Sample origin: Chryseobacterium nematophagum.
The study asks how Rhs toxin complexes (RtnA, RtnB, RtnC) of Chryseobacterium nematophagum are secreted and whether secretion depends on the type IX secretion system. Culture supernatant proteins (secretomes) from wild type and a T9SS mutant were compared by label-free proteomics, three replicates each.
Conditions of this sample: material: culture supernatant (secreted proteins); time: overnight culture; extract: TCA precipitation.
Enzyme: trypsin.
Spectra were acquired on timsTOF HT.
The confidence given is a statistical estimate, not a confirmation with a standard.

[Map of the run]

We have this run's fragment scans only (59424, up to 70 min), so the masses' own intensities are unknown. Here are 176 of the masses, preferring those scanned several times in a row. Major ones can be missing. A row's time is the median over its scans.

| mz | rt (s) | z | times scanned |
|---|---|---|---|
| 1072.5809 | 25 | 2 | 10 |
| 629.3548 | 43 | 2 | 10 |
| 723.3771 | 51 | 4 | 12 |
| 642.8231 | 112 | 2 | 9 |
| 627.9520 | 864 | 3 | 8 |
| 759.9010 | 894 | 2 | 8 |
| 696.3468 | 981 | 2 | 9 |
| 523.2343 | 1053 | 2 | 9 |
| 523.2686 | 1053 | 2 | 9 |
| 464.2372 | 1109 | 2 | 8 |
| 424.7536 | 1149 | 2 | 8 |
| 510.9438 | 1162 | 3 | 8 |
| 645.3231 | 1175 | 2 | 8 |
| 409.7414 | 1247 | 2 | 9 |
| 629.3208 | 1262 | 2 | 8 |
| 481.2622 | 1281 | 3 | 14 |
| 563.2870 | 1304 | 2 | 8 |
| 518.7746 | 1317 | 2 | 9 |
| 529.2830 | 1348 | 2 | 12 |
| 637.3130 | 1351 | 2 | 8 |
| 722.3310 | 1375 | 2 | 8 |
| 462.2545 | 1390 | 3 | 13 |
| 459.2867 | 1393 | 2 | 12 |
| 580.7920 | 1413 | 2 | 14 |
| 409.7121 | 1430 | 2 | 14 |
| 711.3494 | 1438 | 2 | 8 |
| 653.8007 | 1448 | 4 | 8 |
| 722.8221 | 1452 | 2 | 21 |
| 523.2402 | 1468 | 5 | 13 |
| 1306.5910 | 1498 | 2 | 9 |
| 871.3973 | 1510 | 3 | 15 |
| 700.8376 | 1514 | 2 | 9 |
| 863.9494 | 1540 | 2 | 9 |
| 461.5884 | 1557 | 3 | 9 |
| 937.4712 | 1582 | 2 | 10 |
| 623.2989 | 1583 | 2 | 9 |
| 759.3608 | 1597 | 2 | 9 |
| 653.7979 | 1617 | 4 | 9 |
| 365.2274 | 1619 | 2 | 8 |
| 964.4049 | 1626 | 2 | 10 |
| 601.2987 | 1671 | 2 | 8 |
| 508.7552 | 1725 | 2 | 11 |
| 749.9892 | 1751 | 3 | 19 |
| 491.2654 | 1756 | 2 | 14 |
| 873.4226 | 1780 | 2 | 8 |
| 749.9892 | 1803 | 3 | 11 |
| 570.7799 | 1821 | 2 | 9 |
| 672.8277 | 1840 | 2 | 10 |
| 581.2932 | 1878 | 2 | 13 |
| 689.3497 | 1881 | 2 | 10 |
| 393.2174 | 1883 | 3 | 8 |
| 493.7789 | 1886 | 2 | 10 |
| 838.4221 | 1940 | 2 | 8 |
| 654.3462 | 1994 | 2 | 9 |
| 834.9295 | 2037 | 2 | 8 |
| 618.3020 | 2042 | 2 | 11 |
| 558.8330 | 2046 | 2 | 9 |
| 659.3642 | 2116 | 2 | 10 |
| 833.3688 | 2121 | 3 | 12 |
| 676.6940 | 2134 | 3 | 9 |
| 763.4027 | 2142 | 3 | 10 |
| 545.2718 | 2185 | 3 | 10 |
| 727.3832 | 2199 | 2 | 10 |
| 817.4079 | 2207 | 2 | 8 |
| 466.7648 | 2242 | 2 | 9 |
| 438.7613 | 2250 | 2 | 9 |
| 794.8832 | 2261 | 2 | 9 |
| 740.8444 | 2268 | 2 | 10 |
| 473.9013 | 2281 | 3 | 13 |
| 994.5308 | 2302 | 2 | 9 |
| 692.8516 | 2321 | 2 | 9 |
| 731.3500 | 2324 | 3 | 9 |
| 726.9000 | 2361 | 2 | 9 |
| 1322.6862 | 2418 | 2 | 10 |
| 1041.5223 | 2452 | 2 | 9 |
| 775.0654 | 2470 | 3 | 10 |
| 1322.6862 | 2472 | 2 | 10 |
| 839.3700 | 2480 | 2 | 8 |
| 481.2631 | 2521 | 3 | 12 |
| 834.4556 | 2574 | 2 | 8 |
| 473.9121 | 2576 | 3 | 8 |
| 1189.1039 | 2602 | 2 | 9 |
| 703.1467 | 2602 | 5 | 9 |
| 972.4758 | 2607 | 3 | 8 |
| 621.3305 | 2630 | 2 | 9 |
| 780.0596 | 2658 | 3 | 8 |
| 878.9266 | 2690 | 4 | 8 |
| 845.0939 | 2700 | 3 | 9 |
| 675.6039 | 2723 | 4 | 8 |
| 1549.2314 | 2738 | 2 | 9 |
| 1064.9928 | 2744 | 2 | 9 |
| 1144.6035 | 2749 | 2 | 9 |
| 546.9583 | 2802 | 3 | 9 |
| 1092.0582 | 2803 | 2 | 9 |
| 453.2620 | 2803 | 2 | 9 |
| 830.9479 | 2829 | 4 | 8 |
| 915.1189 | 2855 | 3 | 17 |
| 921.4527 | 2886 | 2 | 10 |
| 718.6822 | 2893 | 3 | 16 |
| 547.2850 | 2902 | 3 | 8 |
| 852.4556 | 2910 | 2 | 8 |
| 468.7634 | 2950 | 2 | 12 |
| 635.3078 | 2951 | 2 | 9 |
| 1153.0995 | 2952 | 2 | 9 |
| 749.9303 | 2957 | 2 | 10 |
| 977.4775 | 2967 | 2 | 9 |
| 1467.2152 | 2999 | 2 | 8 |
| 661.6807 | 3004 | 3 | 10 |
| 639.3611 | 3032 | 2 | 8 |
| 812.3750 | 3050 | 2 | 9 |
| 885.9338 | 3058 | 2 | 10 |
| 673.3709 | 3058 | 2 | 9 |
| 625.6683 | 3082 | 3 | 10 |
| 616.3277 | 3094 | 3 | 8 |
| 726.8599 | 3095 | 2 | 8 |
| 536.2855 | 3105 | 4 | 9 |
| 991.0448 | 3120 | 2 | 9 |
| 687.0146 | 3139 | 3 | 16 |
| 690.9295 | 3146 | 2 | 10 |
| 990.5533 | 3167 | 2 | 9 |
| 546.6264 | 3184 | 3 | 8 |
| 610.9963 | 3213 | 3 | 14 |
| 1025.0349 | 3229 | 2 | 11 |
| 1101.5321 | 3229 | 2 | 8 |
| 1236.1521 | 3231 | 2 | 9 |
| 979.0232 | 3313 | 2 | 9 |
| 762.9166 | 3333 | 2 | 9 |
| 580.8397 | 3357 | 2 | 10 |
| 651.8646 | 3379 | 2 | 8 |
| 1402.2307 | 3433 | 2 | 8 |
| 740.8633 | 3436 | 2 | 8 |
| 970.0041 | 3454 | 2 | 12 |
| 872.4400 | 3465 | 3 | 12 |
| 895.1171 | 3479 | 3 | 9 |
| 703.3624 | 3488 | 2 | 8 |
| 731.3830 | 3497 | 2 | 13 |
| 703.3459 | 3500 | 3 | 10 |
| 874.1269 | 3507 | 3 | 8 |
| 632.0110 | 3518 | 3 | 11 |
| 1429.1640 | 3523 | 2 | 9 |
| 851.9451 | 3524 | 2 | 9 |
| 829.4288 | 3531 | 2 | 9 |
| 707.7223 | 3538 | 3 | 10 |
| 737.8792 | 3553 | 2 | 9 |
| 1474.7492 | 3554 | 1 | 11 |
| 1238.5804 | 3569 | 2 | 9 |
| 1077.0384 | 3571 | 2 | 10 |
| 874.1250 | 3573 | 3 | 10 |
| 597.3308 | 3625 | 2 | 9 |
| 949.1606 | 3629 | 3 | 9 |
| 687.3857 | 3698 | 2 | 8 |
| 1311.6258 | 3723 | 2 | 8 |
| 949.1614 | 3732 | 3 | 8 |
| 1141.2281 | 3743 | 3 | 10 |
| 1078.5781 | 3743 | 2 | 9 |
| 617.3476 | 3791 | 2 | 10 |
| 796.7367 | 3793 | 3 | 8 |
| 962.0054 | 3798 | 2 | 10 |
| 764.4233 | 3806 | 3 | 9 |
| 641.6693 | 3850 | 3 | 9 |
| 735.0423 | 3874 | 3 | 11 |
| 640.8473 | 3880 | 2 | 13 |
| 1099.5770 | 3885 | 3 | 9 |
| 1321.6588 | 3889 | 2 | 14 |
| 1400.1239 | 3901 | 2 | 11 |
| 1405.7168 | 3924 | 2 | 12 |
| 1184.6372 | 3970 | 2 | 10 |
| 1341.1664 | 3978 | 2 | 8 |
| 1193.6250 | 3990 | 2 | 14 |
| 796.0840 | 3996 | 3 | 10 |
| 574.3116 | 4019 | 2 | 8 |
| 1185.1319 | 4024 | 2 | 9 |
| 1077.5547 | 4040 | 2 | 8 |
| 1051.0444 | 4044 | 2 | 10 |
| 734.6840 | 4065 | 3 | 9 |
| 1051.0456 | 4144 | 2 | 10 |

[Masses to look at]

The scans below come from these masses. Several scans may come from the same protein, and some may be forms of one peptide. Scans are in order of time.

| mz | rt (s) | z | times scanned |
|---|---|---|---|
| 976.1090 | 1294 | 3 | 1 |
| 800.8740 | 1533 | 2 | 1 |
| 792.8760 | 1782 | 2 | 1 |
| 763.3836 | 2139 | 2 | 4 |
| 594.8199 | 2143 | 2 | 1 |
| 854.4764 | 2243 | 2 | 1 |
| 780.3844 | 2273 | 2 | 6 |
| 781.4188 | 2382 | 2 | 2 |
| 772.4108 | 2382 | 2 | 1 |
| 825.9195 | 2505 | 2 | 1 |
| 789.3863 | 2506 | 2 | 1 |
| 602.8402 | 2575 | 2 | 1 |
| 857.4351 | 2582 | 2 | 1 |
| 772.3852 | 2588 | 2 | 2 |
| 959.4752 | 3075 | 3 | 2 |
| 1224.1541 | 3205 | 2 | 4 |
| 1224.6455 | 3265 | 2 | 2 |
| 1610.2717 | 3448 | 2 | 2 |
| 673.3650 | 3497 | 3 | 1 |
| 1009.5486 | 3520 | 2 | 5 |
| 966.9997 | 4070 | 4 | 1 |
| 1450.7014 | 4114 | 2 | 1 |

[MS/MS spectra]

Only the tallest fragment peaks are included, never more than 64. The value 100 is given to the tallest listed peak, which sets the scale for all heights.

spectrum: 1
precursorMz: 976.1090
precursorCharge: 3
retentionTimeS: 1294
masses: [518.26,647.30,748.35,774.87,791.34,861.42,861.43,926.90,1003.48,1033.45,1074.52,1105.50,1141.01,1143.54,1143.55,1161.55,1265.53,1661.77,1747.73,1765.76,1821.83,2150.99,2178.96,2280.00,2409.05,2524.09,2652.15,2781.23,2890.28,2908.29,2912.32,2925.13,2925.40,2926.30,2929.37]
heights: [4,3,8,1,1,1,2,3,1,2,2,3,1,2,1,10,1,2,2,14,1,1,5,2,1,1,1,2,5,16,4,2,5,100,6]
Marked peaks:
518.26 y4
647.30 y5
748.35 y6
861.43 y7
1105.50 y9
1265.53 y10
791.34 y13(2+)
1765.76 y15
926.90 y16(2+)
1003.48 b10
1074.52 b11
1161.55 b12
1661.77 b17
1821.83 b18
1033.45 b20(2+)
2178.96 b21
2280.00 b22
2409.05 b23
1747.73 y15-H2O
1143.54 b12-H2O
2926.30 parent
Proposed peptides:
1. TKINNNSSGSASPSTTNC[Carbamidomethyl]EDITENQEK (0.90)
Protein: Streptolysin O (D1632_04105, A0A3M7LGB3)

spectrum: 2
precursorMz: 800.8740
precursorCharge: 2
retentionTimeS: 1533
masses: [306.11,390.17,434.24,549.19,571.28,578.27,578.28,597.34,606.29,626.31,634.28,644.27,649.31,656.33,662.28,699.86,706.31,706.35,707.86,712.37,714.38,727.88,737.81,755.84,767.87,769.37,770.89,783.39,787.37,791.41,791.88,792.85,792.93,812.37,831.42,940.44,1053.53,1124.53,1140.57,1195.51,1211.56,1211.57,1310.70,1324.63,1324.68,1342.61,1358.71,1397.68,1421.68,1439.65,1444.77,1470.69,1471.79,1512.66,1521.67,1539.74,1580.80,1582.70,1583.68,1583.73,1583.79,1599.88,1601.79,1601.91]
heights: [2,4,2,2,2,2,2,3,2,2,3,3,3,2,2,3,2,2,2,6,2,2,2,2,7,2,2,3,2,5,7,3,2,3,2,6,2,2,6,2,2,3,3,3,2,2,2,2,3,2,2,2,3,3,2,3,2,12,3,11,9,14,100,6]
Marked peaks:
712.37 y6
1124.53 y10
1211.57 y11
606.29 y11(2+)
1324.63 y12
390.17 b3
831.42 y7-H2O
791.88 parent-H2O(2+)
Proposed peptides:
1. M[Oxidation]EISSTSHPFYTGK (0.85)
2. other (0.15)
Protein: Large ribosomal subunit protein bL31B (rpmE2, A0A3M7L6I4)

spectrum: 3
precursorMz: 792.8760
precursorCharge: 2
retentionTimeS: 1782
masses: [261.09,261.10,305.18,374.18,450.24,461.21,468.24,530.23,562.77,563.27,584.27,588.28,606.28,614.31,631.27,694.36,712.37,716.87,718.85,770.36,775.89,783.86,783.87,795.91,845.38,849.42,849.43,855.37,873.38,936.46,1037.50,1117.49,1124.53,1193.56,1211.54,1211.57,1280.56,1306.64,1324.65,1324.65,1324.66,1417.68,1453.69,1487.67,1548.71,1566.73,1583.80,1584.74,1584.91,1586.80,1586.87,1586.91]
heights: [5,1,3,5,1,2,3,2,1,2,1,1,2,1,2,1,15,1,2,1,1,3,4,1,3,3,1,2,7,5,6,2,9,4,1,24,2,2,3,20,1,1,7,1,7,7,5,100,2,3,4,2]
Against scan 2, this peptide measures about 16.00 Da lighter. The peaks in common include scan 2's y6, y10, y11 and y12. Moved by the same mass: scan 2's b3 to 374.18.
Marked peaks:
305.18 y3
468.24 y4
712.37 y6
849.43 y7
936.46 y8
1037.50 y9
1124.53 y10
562.77 y10(2+)
1211.57 y11
1324.65 y12
1453.69 y13
261.09 b2
374.18 b3
461.21 b4
873.38 b8
1117.49 b10
1280.56 b11
694.36 y6-H2O
1193.56 y11-H2O
1306.64 y12-H2O
530.23 b5-H2O
631.27 b6-H2O
855.37 b8-H2O
845.38 a8
783.87 parent-H2O(2+)
1584.74 parent
Proposed peptides:
1. MEISSTSHPFYTGK (0.99)
Protein: Large ribosomal subunit protein bL31B (rpmE2, A0A3M7L6I4)

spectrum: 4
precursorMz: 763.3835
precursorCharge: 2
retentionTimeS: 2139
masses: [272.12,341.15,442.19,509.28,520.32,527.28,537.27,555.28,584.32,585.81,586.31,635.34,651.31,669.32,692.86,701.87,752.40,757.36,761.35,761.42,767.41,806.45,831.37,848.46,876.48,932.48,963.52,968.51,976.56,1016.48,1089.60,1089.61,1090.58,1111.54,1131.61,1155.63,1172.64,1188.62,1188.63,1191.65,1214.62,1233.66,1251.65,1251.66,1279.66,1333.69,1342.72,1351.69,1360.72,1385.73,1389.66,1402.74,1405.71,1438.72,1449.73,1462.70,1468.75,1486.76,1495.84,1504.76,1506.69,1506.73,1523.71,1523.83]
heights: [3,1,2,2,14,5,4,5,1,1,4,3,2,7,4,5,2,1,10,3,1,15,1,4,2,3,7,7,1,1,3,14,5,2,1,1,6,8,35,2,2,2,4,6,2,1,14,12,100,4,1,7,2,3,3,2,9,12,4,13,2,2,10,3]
Marked peaks:
520.32 y4
635.34 y5
876.48 y7
963.52 y8
1188.62 y10
1351.69 y11
1438.72 y12
585.81 y10-H2O(2+)
586.31 y10-NH3(2+)
1333.69 y11-H2O
Proposed peptides:
1. SSYPQSQLDPYIK (0.65)
2. SSYPQSQIDPYIK (0.25)
Protein: Streptolysin O (D1632_04105, A0A3M7LGB3)

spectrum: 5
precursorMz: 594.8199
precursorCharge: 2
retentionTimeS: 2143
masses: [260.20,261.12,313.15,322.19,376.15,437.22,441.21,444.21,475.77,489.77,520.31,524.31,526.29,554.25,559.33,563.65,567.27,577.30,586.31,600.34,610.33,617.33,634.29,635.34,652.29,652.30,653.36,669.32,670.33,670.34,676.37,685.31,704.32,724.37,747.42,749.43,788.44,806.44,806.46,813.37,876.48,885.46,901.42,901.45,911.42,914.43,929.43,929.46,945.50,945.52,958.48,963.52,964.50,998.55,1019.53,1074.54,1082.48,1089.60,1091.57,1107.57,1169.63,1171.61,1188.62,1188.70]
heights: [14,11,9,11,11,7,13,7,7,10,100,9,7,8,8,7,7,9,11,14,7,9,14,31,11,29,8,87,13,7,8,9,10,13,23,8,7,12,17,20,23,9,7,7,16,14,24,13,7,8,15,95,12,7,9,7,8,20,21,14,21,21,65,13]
Marked peaks:
260.20 y2
520.31 y4
635.34 y5
876.48 y7
963.52 y8
1091.57 y9
313.15 b3
441.21 b4
669.32 b6
929.43 b8
617.33 y5-H2O
945.50 y8-H2O
1074.54 y9-NH3
652.29 b6-NH3
911.42 b8-H2O
901.45 a8
586.31 parent-NH3(2+)
1188.62 parent
261.12 internal-PY
444.21 internal-SQLD
Proposed peptides:
1. PQSQLDPYIK (0.90)
2. PQSQIDPYIK (0.10)
Protein: Streptolysin O (D1632_04105, A0A3M7LGB3)

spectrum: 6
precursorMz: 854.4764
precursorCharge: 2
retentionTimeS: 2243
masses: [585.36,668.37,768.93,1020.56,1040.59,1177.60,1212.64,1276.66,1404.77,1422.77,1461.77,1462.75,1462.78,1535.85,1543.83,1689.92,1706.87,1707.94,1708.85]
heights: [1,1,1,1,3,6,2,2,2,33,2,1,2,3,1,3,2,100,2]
Marked peaks:
585.36 y5
1040.59 y9
1212.64 y11
1422.77 y13
1535.85 y14
668.37 b7
1462.75 b14
1404.77 y13-H2O
1543.83 b15-H2O
1707.94 parent
Proposed peptides:
1. ATIPIGDQGRNPIEVK (0.90)
Protein: Streptolysin O (D1632_04105, A0A3M7LGB3)

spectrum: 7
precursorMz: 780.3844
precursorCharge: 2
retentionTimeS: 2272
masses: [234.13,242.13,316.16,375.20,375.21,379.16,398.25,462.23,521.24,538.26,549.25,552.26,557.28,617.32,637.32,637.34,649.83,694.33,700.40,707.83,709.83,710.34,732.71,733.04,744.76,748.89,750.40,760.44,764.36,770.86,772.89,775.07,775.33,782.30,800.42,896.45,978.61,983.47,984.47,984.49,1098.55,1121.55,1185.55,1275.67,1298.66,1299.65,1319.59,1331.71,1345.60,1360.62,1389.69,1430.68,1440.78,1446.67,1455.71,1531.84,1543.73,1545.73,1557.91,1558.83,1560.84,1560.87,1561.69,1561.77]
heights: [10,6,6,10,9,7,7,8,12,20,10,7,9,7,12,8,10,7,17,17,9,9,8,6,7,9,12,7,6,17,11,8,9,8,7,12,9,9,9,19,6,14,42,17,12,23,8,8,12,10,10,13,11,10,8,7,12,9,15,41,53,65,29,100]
Marked peaks:
538.26 y4
637.34 y5
750.40 y6
984.49 y8
1185.55 y10
1298.66 y11
649.83 y11(2+)
375.20 b3
462.23 b4
521.24 y4-NH3
1121.55 y10-CH4SO
234.13 a2
Proposed peptides:
1. NFLSNSM[Oxidation]LVNNYK (0.99)
Protein: Streptolysin O (D1632_04105, A0A3M7LGB3)

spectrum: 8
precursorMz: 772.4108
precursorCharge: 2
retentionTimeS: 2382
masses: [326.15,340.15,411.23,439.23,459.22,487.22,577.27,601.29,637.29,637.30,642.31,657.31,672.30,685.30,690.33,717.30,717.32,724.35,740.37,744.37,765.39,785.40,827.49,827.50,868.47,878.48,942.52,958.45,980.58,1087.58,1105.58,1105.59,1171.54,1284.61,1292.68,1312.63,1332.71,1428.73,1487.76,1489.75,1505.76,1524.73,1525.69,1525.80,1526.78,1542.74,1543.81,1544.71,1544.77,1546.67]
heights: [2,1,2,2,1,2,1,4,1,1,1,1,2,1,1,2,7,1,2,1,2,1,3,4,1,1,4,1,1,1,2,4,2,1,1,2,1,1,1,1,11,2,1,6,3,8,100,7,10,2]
Marked peaks:
827.50 y8
942.52 y9
1105.59 y10
1332.71 y12
326.15 b3
439.23 b4
717.32 b6
1171.54 b11
1284.61 b12
1087.58 y10-H2O
1543.81 parent
Proposed peptides:
1. QT[Dehydrated]NIYDGPATQLIK (0.40)
2. other (0.60)
Protein: Streptolysin O (D1632_04105, A0A3M7LGB3), if the peptide is right

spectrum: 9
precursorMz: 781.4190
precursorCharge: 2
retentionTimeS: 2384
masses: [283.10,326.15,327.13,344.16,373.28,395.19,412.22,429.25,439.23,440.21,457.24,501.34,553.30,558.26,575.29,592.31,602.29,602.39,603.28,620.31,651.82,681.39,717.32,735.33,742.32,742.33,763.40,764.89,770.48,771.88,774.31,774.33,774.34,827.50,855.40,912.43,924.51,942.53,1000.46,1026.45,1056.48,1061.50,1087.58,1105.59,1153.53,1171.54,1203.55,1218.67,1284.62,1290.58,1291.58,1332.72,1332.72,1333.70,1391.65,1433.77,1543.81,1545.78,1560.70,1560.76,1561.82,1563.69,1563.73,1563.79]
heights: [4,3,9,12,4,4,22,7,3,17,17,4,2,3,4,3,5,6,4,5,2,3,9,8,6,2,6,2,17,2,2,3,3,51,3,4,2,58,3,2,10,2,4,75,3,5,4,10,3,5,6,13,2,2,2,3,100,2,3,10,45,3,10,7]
Marked peaks:
373.28 y3
501.34 y4
602.39 y5
770.48 y7
827.50 y8
942.53 y9
1105.59 y10
553.30 y10(2+)
1218.67 y11
1332.72 y12
1433.77 y13
344.16 b3
457.24 b4
620.31 b5
735.33 b6
1061.50 b10
924.51 y9-H2O
1087.58 y10-H2O
326.15 b3-H2O
327.13 b3-NH3
439.23 b4-H2O
440.21 b4-NH3
602.29 b5-H2O
603.28 b5-NH3
717.32 b6-H2O
774.34 b7-H2O
1171.54 b11-H2O
1284.62 b12-H2O
429.25 a4
592.31 a5
1561.82 parent
Proposed peptides:
1. QTNIYDGPATQLIK (0.99)
Protein: Streptolysin O (D1632_04105, A0A3M7LGB3)

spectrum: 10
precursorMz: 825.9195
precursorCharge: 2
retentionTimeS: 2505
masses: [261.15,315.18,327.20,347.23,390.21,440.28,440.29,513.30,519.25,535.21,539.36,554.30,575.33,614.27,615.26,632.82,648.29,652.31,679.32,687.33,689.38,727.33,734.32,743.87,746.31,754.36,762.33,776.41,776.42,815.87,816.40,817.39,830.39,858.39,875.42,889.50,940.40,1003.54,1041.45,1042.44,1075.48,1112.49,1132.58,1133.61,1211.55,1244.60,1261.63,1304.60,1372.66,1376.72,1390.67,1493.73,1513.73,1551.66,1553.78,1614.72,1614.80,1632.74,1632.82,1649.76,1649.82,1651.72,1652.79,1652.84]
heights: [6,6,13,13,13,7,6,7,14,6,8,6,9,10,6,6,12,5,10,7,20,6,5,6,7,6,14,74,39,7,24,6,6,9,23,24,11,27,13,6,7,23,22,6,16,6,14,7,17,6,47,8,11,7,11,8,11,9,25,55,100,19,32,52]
Marked peaks:
347.23 y3
575.33 y5
689.38 y6
776.41 y7
889.50 y8
1003.54 y9
1132.58 y10
1261.63 y11
1390.67 y12
519.25 b4
648.29 b5
762.33 b6
875.42 b7
1304.60 b11
1244.60 y11-NH3
1372.66 y12-H2O
687.33 y12-NH3(2+)
743.87 y13-NH3(2+)
858.39 b7-NH3
Proposed peptides:
1. FIEEENLSNDILSK (0.99)
Protein: Uncharacterized protein (D1632_15450, A0A3M7L9R0)

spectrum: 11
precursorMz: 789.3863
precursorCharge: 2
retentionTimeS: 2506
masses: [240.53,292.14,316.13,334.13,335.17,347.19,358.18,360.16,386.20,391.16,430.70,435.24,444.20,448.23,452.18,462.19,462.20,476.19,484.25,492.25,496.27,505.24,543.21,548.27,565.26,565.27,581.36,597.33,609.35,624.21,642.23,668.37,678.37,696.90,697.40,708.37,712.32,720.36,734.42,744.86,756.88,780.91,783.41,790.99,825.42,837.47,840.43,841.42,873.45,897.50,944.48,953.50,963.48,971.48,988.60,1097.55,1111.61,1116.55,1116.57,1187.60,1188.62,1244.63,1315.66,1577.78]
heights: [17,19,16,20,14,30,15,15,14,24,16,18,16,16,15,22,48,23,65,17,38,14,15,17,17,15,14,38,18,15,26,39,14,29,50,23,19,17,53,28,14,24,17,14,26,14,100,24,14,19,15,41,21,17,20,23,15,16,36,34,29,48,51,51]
Marked peaks:
347.19 y3
484.25 y4
597.33 y5
668.37 y6
783.41 y7
840.43 y8
953.50 y9
1116.57 y10
1187.60 y11
1244.63 y12
1315.66 y13
334.13 b3
391.16 b4
462.20 b5
316.13 b3-H2O
444.20 b5-H2O
Proposed peptides:
1. DFAGAYLGDALHAEK (0.99)
Protein: Class A beta-lactamase-related serine hydrolase (D1632_17975, A0A3M7L854)

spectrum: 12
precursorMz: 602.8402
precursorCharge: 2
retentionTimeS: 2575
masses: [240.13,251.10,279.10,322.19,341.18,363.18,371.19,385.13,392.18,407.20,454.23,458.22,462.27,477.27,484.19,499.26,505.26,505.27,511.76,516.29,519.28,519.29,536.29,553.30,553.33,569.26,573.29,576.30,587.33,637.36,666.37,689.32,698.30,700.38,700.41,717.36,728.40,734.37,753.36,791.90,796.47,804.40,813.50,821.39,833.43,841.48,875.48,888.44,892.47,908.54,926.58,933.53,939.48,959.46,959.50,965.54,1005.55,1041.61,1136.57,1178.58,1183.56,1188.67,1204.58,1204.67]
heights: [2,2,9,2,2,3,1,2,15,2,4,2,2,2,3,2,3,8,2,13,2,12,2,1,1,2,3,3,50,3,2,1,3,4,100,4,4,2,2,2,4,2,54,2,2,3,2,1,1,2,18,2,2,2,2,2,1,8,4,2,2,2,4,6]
Marked peaks:
516.29 y4
587.33 y5
700.41 y6
813.50 y7
926.58 y8
1041.61 y9
279.10 b2
392.18 b3
505.27 b4
499.26 y4-NH3
796.47 y7-NH3
251.10 a2
477.27 a4
1204.67 parent
Proposed peptides:
1. YDIILANINR (0.99)
Protein: Ribosomal protein L11 methyltransferase (prmA, A0A3M7L7W9)

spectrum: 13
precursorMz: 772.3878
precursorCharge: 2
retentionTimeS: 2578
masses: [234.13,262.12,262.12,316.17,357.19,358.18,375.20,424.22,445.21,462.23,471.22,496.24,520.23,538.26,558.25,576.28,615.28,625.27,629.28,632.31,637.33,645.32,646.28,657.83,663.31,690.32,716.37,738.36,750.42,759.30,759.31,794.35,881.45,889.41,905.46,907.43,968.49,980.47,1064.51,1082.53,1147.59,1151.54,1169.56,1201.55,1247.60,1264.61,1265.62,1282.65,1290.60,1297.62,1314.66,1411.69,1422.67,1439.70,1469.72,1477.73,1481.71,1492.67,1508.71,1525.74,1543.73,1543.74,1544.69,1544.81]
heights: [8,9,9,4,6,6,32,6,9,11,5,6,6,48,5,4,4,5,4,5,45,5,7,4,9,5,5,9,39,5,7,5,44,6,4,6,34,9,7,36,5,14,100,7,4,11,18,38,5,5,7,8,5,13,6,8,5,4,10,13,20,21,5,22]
Against scan 7, the neutral mass is about 15.99 Da lighter. Recurring here: that scan's b3, b4, y4, y5 and y6. Moved by the same mass: that scan's y8 to 968.49, y10 to 1169.56, y11 to 1282.65.
Marked peaks:
424.22 y3
538.26 y4
637.33 y5
750.42 y6
881.45 y7
968.49 y8
1082.53 y9
1169.56 y10
1282.65 y11
262.12 b2
375.20 b3
462.23 b4
576.28 b5
663.31 b6
794.35 b7
907.43 b8
1265.62 y11-NH3
1411.69 y12-H2O
357.19 b3-H2O
358.18 b3-NH3
445.21 b4-NH3
646.28 b6-NH3
234.13 a2
Proposed peptides:
1. NFLSNSMLVNNYK (0.99)
Protein: Streptolysin O (D1632_04105, A0A3M7LGB3)

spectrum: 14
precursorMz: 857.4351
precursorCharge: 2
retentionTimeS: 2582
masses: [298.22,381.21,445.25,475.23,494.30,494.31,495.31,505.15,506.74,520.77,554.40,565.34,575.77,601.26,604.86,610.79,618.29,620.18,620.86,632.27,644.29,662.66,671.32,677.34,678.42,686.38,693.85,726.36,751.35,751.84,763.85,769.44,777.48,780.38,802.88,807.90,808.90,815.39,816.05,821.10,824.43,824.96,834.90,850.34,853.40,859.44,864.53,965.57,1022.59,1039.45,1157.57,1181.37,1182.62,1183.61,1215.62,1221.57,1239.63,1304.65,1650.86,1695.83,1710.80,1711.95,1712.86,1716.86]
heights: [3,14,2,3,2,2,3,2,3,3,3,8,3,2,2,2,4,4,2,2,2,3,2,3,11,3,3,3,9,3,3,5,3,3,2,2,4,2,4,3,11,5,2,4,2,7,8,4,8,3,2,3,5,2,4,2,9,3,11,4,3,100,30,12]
Marked peaks:
381.21 y3
494.30 y4
565.34 y5
678.42 y6
777.48 y7
864.53 y8
965.57 y9
1022.59 y10
1182.62 y11
1239.63 y12
693.85 y13(2+)
751.35 y14(2+)
807.90 y15(2+)
475.23 b4
850.34 b8
Proposed peptides:
1. VLDM[Oxidation]GC[Carbamidomethyl]GTSVLAIYAK (0.99)
Protein: Ribosomal protein L11 methyltransferase (prmA, A0A3M7L7W9)

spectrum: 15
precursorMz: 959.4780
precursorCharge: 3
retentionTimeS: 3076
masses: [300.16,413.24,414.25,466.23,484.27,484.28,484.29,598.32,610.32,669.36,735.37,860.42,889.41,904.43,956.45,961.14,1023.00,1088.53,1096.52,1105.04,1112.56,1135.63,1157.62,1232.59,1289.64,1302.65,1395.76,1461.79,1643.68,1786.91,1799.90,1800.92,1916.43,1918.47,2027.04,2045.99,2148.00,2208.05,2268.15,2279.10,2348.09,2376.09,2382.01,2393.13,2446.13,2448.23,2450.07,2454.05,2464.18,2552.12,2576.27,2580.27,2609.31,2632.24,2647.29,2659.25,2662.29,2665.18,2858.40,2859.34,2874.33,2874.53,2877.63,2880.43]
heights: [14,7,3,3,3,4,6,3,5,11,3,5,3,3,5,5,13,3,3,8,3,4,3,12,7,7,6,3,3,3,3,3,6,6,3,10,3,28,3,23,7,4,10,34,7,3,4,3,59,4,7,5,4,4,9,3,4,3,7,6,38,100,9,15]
Marked peaks:
1157.62 y12
1799.90 y18
1023.00 y20(2+)
2208.05 y21
2279.10 y22
2393.13 y23
2464.18 y24
1232.59 y24(2+)
300.16 b3
413.24 b4
484.28 b5
598.32 b6
669.36 b7
484.29 y10-H2O(2+)
2376.09 y23-NH3
2446.13 y24-H2O
Proposed peptides:
1. DLALANAYNMIDEDGIN[Deamidated]GGAPAKLEATK (0.70)
2. other (0.30)
Protein: Streptolysin O (D1632_04105, A0A3M7LGB3), if the peptide is right

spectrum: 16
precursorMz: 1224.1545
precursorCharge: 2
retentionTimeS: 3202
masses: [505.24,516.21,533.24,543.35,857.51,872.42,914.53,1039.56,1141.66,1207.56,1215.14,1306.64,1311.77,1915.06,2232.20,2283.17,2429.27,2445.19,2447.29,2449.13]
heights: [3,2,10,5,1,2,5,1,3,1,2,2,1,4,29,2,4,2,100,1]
Marked peaks:
543.35 y5
857.51 y8
914.53 y9
1141.66 y11
1311.77 y13
1915.06 y18
1039.56 y19(2+)
2232.20 y21
533.24 b5
872.42 b8
1207.56 b11
1306.64 b12
516.21 b5-NH3
2283.17 b22-H2O
505.24 a5
1215.14 parent-H2O(2+)
2447.29 parent
Proposed peptides:
1. TNPGYPIEYTAVNIGSNLPVTVK (0.90)
Protein: Streptolysin O (D1632_04105, A0A3M7LGB3)

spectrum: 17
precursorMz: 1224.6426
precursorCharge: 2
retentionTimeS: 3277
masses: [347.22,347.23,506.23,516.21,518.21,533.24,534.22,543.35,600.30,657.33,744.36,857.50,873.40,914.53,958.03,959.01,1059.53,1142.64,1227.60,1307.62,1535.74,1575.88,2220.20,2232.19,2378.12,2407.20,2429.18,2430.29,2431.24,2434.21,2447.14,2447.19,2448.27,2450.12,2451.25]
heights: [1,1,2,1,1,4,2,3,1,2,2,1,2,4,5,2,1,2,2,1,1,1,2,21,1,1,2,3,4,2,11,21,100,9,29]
Compared with scan 16, the neutral mass is about 0.98 Da heavier. The peaks in common include scan 16's y5, y9 and y21. Shifted by that mass: scan 16's b5 to 534.22, b8 to 873.40, b12 to 1307.62.
Marked peaks:
347.23 y3
543.35 y5
914.53 y9
1575.88 y15
958.03 y18(2+)
2232.19 y21
534.22 b5
744.36 b7
873.40 b8
1307.62 b12
516.21 b5-H2O
506.23 a5
2448.27 parent
Proposed peptides:
1. TN[Deamidated]PGYPIEYTAVNIGSNLPVTVK (0.85)
2. other (0.15)
Protein: Streptolysin O (D1632_04105, A0A3M7LGB3)

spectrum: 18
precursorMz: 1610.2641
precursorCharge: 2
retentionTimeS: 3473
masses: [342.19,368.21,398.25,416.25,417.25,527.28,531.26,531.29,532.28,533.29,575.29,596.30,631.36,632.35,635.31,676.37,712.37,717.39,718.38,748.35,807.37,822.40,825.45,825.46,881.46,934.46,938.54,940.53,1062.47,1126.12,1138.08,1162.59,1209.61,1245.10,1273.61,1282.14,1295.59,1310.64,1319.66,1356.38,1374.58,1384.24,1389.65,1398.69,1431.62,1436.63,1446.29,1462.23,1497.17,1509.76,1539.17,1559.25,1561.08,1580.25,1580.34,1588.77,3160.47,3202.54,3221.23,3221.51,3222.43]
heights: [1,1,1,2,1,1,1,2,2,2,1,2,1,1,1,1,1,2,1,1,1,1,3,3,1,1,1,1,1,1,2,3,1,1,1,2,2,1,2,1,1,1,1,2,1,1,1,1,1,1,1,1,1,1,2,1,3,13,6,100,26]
Marked peaks:
417.25 y3
532.28 y4
718.38 y6
881.46 y7
1310.64 y11
342.19 b3
712.37 b7
825.45 b8
938.54 b9
Proposed peptides:
1. VQNALGEIINGYYDSGTNFPANYSVDIQ[Deamidated]R (0.20)
2. VQNALGEIIN[Deamidated]GYYDSGTNFPANYSVDIQR (0.15)
3. other (0.65)
Protein: Streptolysin O (D1632_04105, A0A3M7LGB3), if the peptide is right

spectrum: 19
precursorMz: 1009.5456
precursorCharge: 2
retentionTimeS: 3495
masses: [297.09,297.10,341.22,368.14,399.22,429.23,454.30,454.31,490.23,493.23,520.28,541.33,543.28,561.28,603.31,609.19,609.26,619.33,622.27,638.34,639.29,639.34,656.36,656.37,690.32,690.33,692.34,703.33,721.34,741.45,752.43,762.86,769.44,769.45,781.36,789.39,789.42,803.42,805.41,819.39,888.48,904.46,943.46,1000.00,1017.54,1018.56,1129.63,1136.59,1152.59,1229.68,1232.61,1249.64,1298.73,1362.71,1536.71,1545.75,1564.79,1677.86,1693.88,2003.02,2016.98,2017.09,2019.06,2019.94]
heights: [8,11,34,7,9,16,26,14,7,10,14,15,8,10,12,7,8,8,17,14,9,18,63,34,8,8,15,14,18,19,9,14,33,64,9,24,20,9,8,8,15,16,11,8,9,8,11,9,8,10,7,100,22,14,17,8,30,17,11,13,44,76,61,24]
Marked peaks:
490.23 y5
603.31 y6
789.42 y8
888.48 y9
1152.59 y11
1249.64 y12
1362.71 y13
1564.79 y15
1677.86 y16
341.22 b3
454.31 b4
541.33 b5
656.36 b6
769.45 b7
1229.68 b11
1232.61 y12-NH3
638.34 b6-H2O
639.34 b6-NH3
752.43 b7-NH3
741.45 a7
429.23 internal-LISD
Proposed peptides:
1. NILISDIPTYVSVLNDGGK (0.99)
Protein: Ribosomal protein L11 methyltransferase (prmA, A0A3M7L7W9)

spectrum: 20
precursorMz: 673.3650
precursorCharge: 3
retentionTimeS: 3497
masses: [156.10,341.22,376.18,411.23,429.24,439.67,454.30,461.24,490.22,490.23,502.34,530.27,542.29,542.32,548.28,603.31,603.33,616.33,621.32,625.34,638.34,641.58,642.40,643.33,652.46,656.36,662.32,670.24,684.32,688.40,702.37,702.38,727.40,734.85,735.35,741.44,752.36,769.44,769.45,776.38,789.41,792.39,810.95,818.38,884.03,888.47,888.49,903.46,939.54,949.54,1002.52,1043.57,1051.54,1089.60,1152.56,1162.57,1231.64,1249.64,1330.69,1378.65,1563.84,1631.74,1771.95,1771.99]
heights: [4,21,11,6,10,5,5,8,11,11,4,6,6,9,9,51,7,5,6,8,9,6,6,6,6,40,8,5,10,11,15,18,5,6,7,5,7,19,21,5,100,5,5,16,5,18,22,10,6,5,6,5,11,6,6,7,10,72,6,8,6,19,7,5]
Same neutral mass as scan 19, at another charge and at about the same time. Shared peaks include scan 19's b4, b6, b7, y5, y6, y8, y9 and y12.
Marked peaks:
376.18 y4
490.22 y5
603.31 y6
702.38 y7
789.41 y8
888.47 y9
1051.54 y10
1249.64 y12
341.22 b3
454.30 b4
656.36 b6
769.44 b7
1231.64 y12-H2O
638.34 b6-H2O
949.54 b9-H2O
429.24 internal-LISD
461.24 internal-PTYV
Proposed peptides:
1. NILISDIPTYVSVLNDGGK (0.99)
Protein: Ribosomal protein L11 methyltransferase (prmA, A0A3M7L7W9)

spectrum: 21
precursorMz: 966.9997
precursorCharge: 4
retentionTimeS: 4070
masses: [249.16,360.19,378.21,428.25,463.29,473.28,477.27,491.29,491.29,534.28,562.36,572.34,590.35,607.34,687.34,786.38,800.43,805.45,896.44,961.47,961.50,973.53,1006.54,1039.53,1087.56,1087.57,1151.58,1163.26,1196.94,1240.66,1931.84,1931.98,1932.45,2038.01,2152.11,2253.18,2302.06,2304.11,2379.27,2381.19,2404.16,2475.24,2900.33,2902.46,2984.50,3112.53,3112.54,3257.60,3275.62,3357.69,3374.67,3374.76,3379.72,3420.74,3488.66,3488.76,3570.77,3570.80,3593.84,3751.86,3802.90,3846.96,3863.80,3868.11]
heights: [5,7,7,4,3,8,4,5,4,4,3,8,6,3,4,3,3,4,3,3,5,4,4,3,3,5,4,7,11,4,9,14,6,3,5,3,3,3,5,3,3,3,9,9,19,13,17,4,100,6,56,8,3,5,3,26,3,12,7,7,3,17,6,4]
Marked peaks:
534.28 y5
805.45 y8
973.53 y10
1087.57 y11
2152.11 y20
2379.27 y22
1240.66 y23(2+)
3112.54 y29
3275.62 y30
3374.67 y31
1163.26 y32(3+)
1196.94 y33(3+)
3751.86 y34
378.21 b3
491.29 b4
590.35 b5
3257.60 y30-H2O
3357.69 y31-NH3
3570.80 y33-H2O
360.19 b3-H2O
473.28 b4-H2O
572.34 b5-H2O
249.16 a2
463.29 a4
562.36 a5
477.27 internal-YTLV
Proposed peptides:
1. LYTLVYESEESATKVEQALNFAYKNPAASITASQK (0.90)
Protein: Streptolysin O (D1632_04105, A0A3M7LGB3)

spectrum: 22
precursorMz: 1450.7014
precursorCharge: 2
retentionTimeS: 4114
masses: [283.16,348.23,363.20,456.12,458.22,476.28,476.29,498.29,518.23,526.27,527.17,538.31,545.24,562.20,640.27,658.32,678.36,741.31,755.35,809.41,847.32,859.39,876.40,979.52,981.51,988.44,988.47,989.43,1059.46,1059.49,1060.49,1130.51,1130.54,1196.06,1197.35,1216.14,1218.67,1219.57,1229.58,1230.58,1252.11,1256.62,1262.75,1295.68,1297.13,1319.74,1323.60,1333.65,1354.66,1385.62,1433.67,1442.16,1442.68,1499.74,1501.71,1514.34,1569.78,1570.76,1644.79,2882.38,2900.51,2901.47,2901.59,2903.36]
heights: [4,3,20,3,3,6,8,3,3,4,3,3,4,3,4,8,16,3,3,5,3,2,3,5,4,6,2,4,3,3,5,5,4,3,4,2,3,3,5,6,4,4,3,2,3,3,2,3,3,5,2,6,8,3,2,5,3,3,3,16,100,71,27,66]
Marked peaks: nothing assigned
Proposed peptides: unknown
A peptide near this m/z would explain some peaks: ADVIVC[Carbamidomethyl]GGSEAAVTASGVGGFNAMMALSTR (2+), giving y3 363.20, y4 476.28, b5 498.29, b6 658.32, y6 678.36, b10 988.44, b12 1130.51, b13 1229.58, y13 1354.66, b18 1644.79

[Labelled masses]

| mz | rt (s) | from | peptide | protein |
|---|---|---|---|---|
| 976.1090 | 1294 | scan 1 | TKINNNSSGSASPSTTNC[Carbamidomethyl]EDITENQEK | Streptolysin O (A0A3M7LGB3) |
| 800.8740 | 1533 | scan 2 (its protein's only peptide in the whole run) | M[Oxidation]EISSTSHPFYTGK | rpmE2 (rests on one peptide) |
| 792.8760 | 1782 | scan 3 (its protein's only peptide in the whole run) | MEISSTSHPFYTGK | rpmE2 (rests on one peptide) |
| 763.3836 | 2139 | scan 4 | SSYPQSQLDPYIK (I or L uncertain) | Streptolysin O (A0A3M7LGB3) |
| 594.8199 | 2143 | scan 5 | PQSQLDPYIK | Streptolysin O (A0A3M7LGB3) |
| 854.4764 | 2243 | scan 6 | ATIPIGDQGRNPIEVK | Streptolysin O (A0A3M7LGB3) |
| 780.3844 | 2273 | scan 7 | NFLSNSM[Oxidation]LVNNYK | Streptolysin O (A0A3M7LGB3) |
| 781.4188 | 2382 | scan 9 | QTNIYDGPATQLIK | Streptolysin O (A0A3M7LGB3) |
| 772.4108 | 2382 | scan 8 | QT[Dehydrated]NIYDGPATQLIK (only a guess) | Streptolysin O (A0A3M7LGB3), if the peptide is right |
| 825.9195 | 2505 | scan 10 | FIEEENLSNDILSK | Uncharacterized protein (A0A3M7L9R0) |
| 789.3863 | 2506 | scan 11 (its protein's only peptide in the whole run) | DFAGAYLGDALHAEK | Class A beta-lactamase-related serine hydrolase (A0A3M7L854) (rests on one peptide) |
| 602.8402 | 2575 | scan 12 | YDIILANINR | prmA |
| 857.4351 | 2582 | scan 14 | VLDM[Oxidation]GC[Carbamidomethyl]GTSVLAIYAK | prmA |
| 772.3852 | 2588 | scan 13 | NFLSNSMLVNNYK | Streptolysin O (A0A3M7LGB3) |
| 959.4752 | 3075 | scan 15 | DLALANAYNMIDEDGIN[Deamidated]GGAPAKLEATK (uncertain) | Streptolysin O (A0A3M7LGB3), if the peptide is right |
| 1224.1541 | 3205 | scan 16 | TNPGYPIEYTAVNIGSNLPVTVK | Streptolysin O (A0A3M7LGB3) |
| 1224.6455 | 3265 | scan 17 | TN[Deamidated]PGYPIEYTAVNIGSNLPVTVK | Streptolysin O (A0A3M7LGB3) |
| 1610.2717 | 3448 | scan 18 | VQNALGEIINGYYDSGTNFPANYSVDIQ[Deamidated]R (only a guess) | Streptolysin O (A0A3M7LGB3), if the peptide is right |
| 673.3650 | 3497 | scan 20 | NILISDIPTYVSVLNDGGK | prmA |
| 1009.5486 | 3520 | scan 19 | NILISDIPTYVSVLNDGGK | prmA |
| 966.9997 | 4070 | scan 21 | LYTLVYESEESATKVEQALNFAYKNPAASITASQK | Streptolysin O (A0A3M7LGB3) |
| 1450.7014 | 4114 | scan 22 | not assigned | - |

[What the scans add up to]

- Scans 1, 4, 5, 6, 7, 9, 13, 16, 17 and 21: 8 peptides of Streptolysin O (D1632_04105, A0A3M7LGB3). These scans cover residues 36-76, 108-123, 241-253, 269-303, 355-377 and 477-489 of its 531 residues. Scans 8, 15 and 18 may belong here too.
- Scans 12, 14, 19 and 20: 3 peptides of Ribosomal protein L11 methyltransferase (prmA, A0A3M7L7W9). These scans cover residues 145-160 and 206-234 of its 275 residues.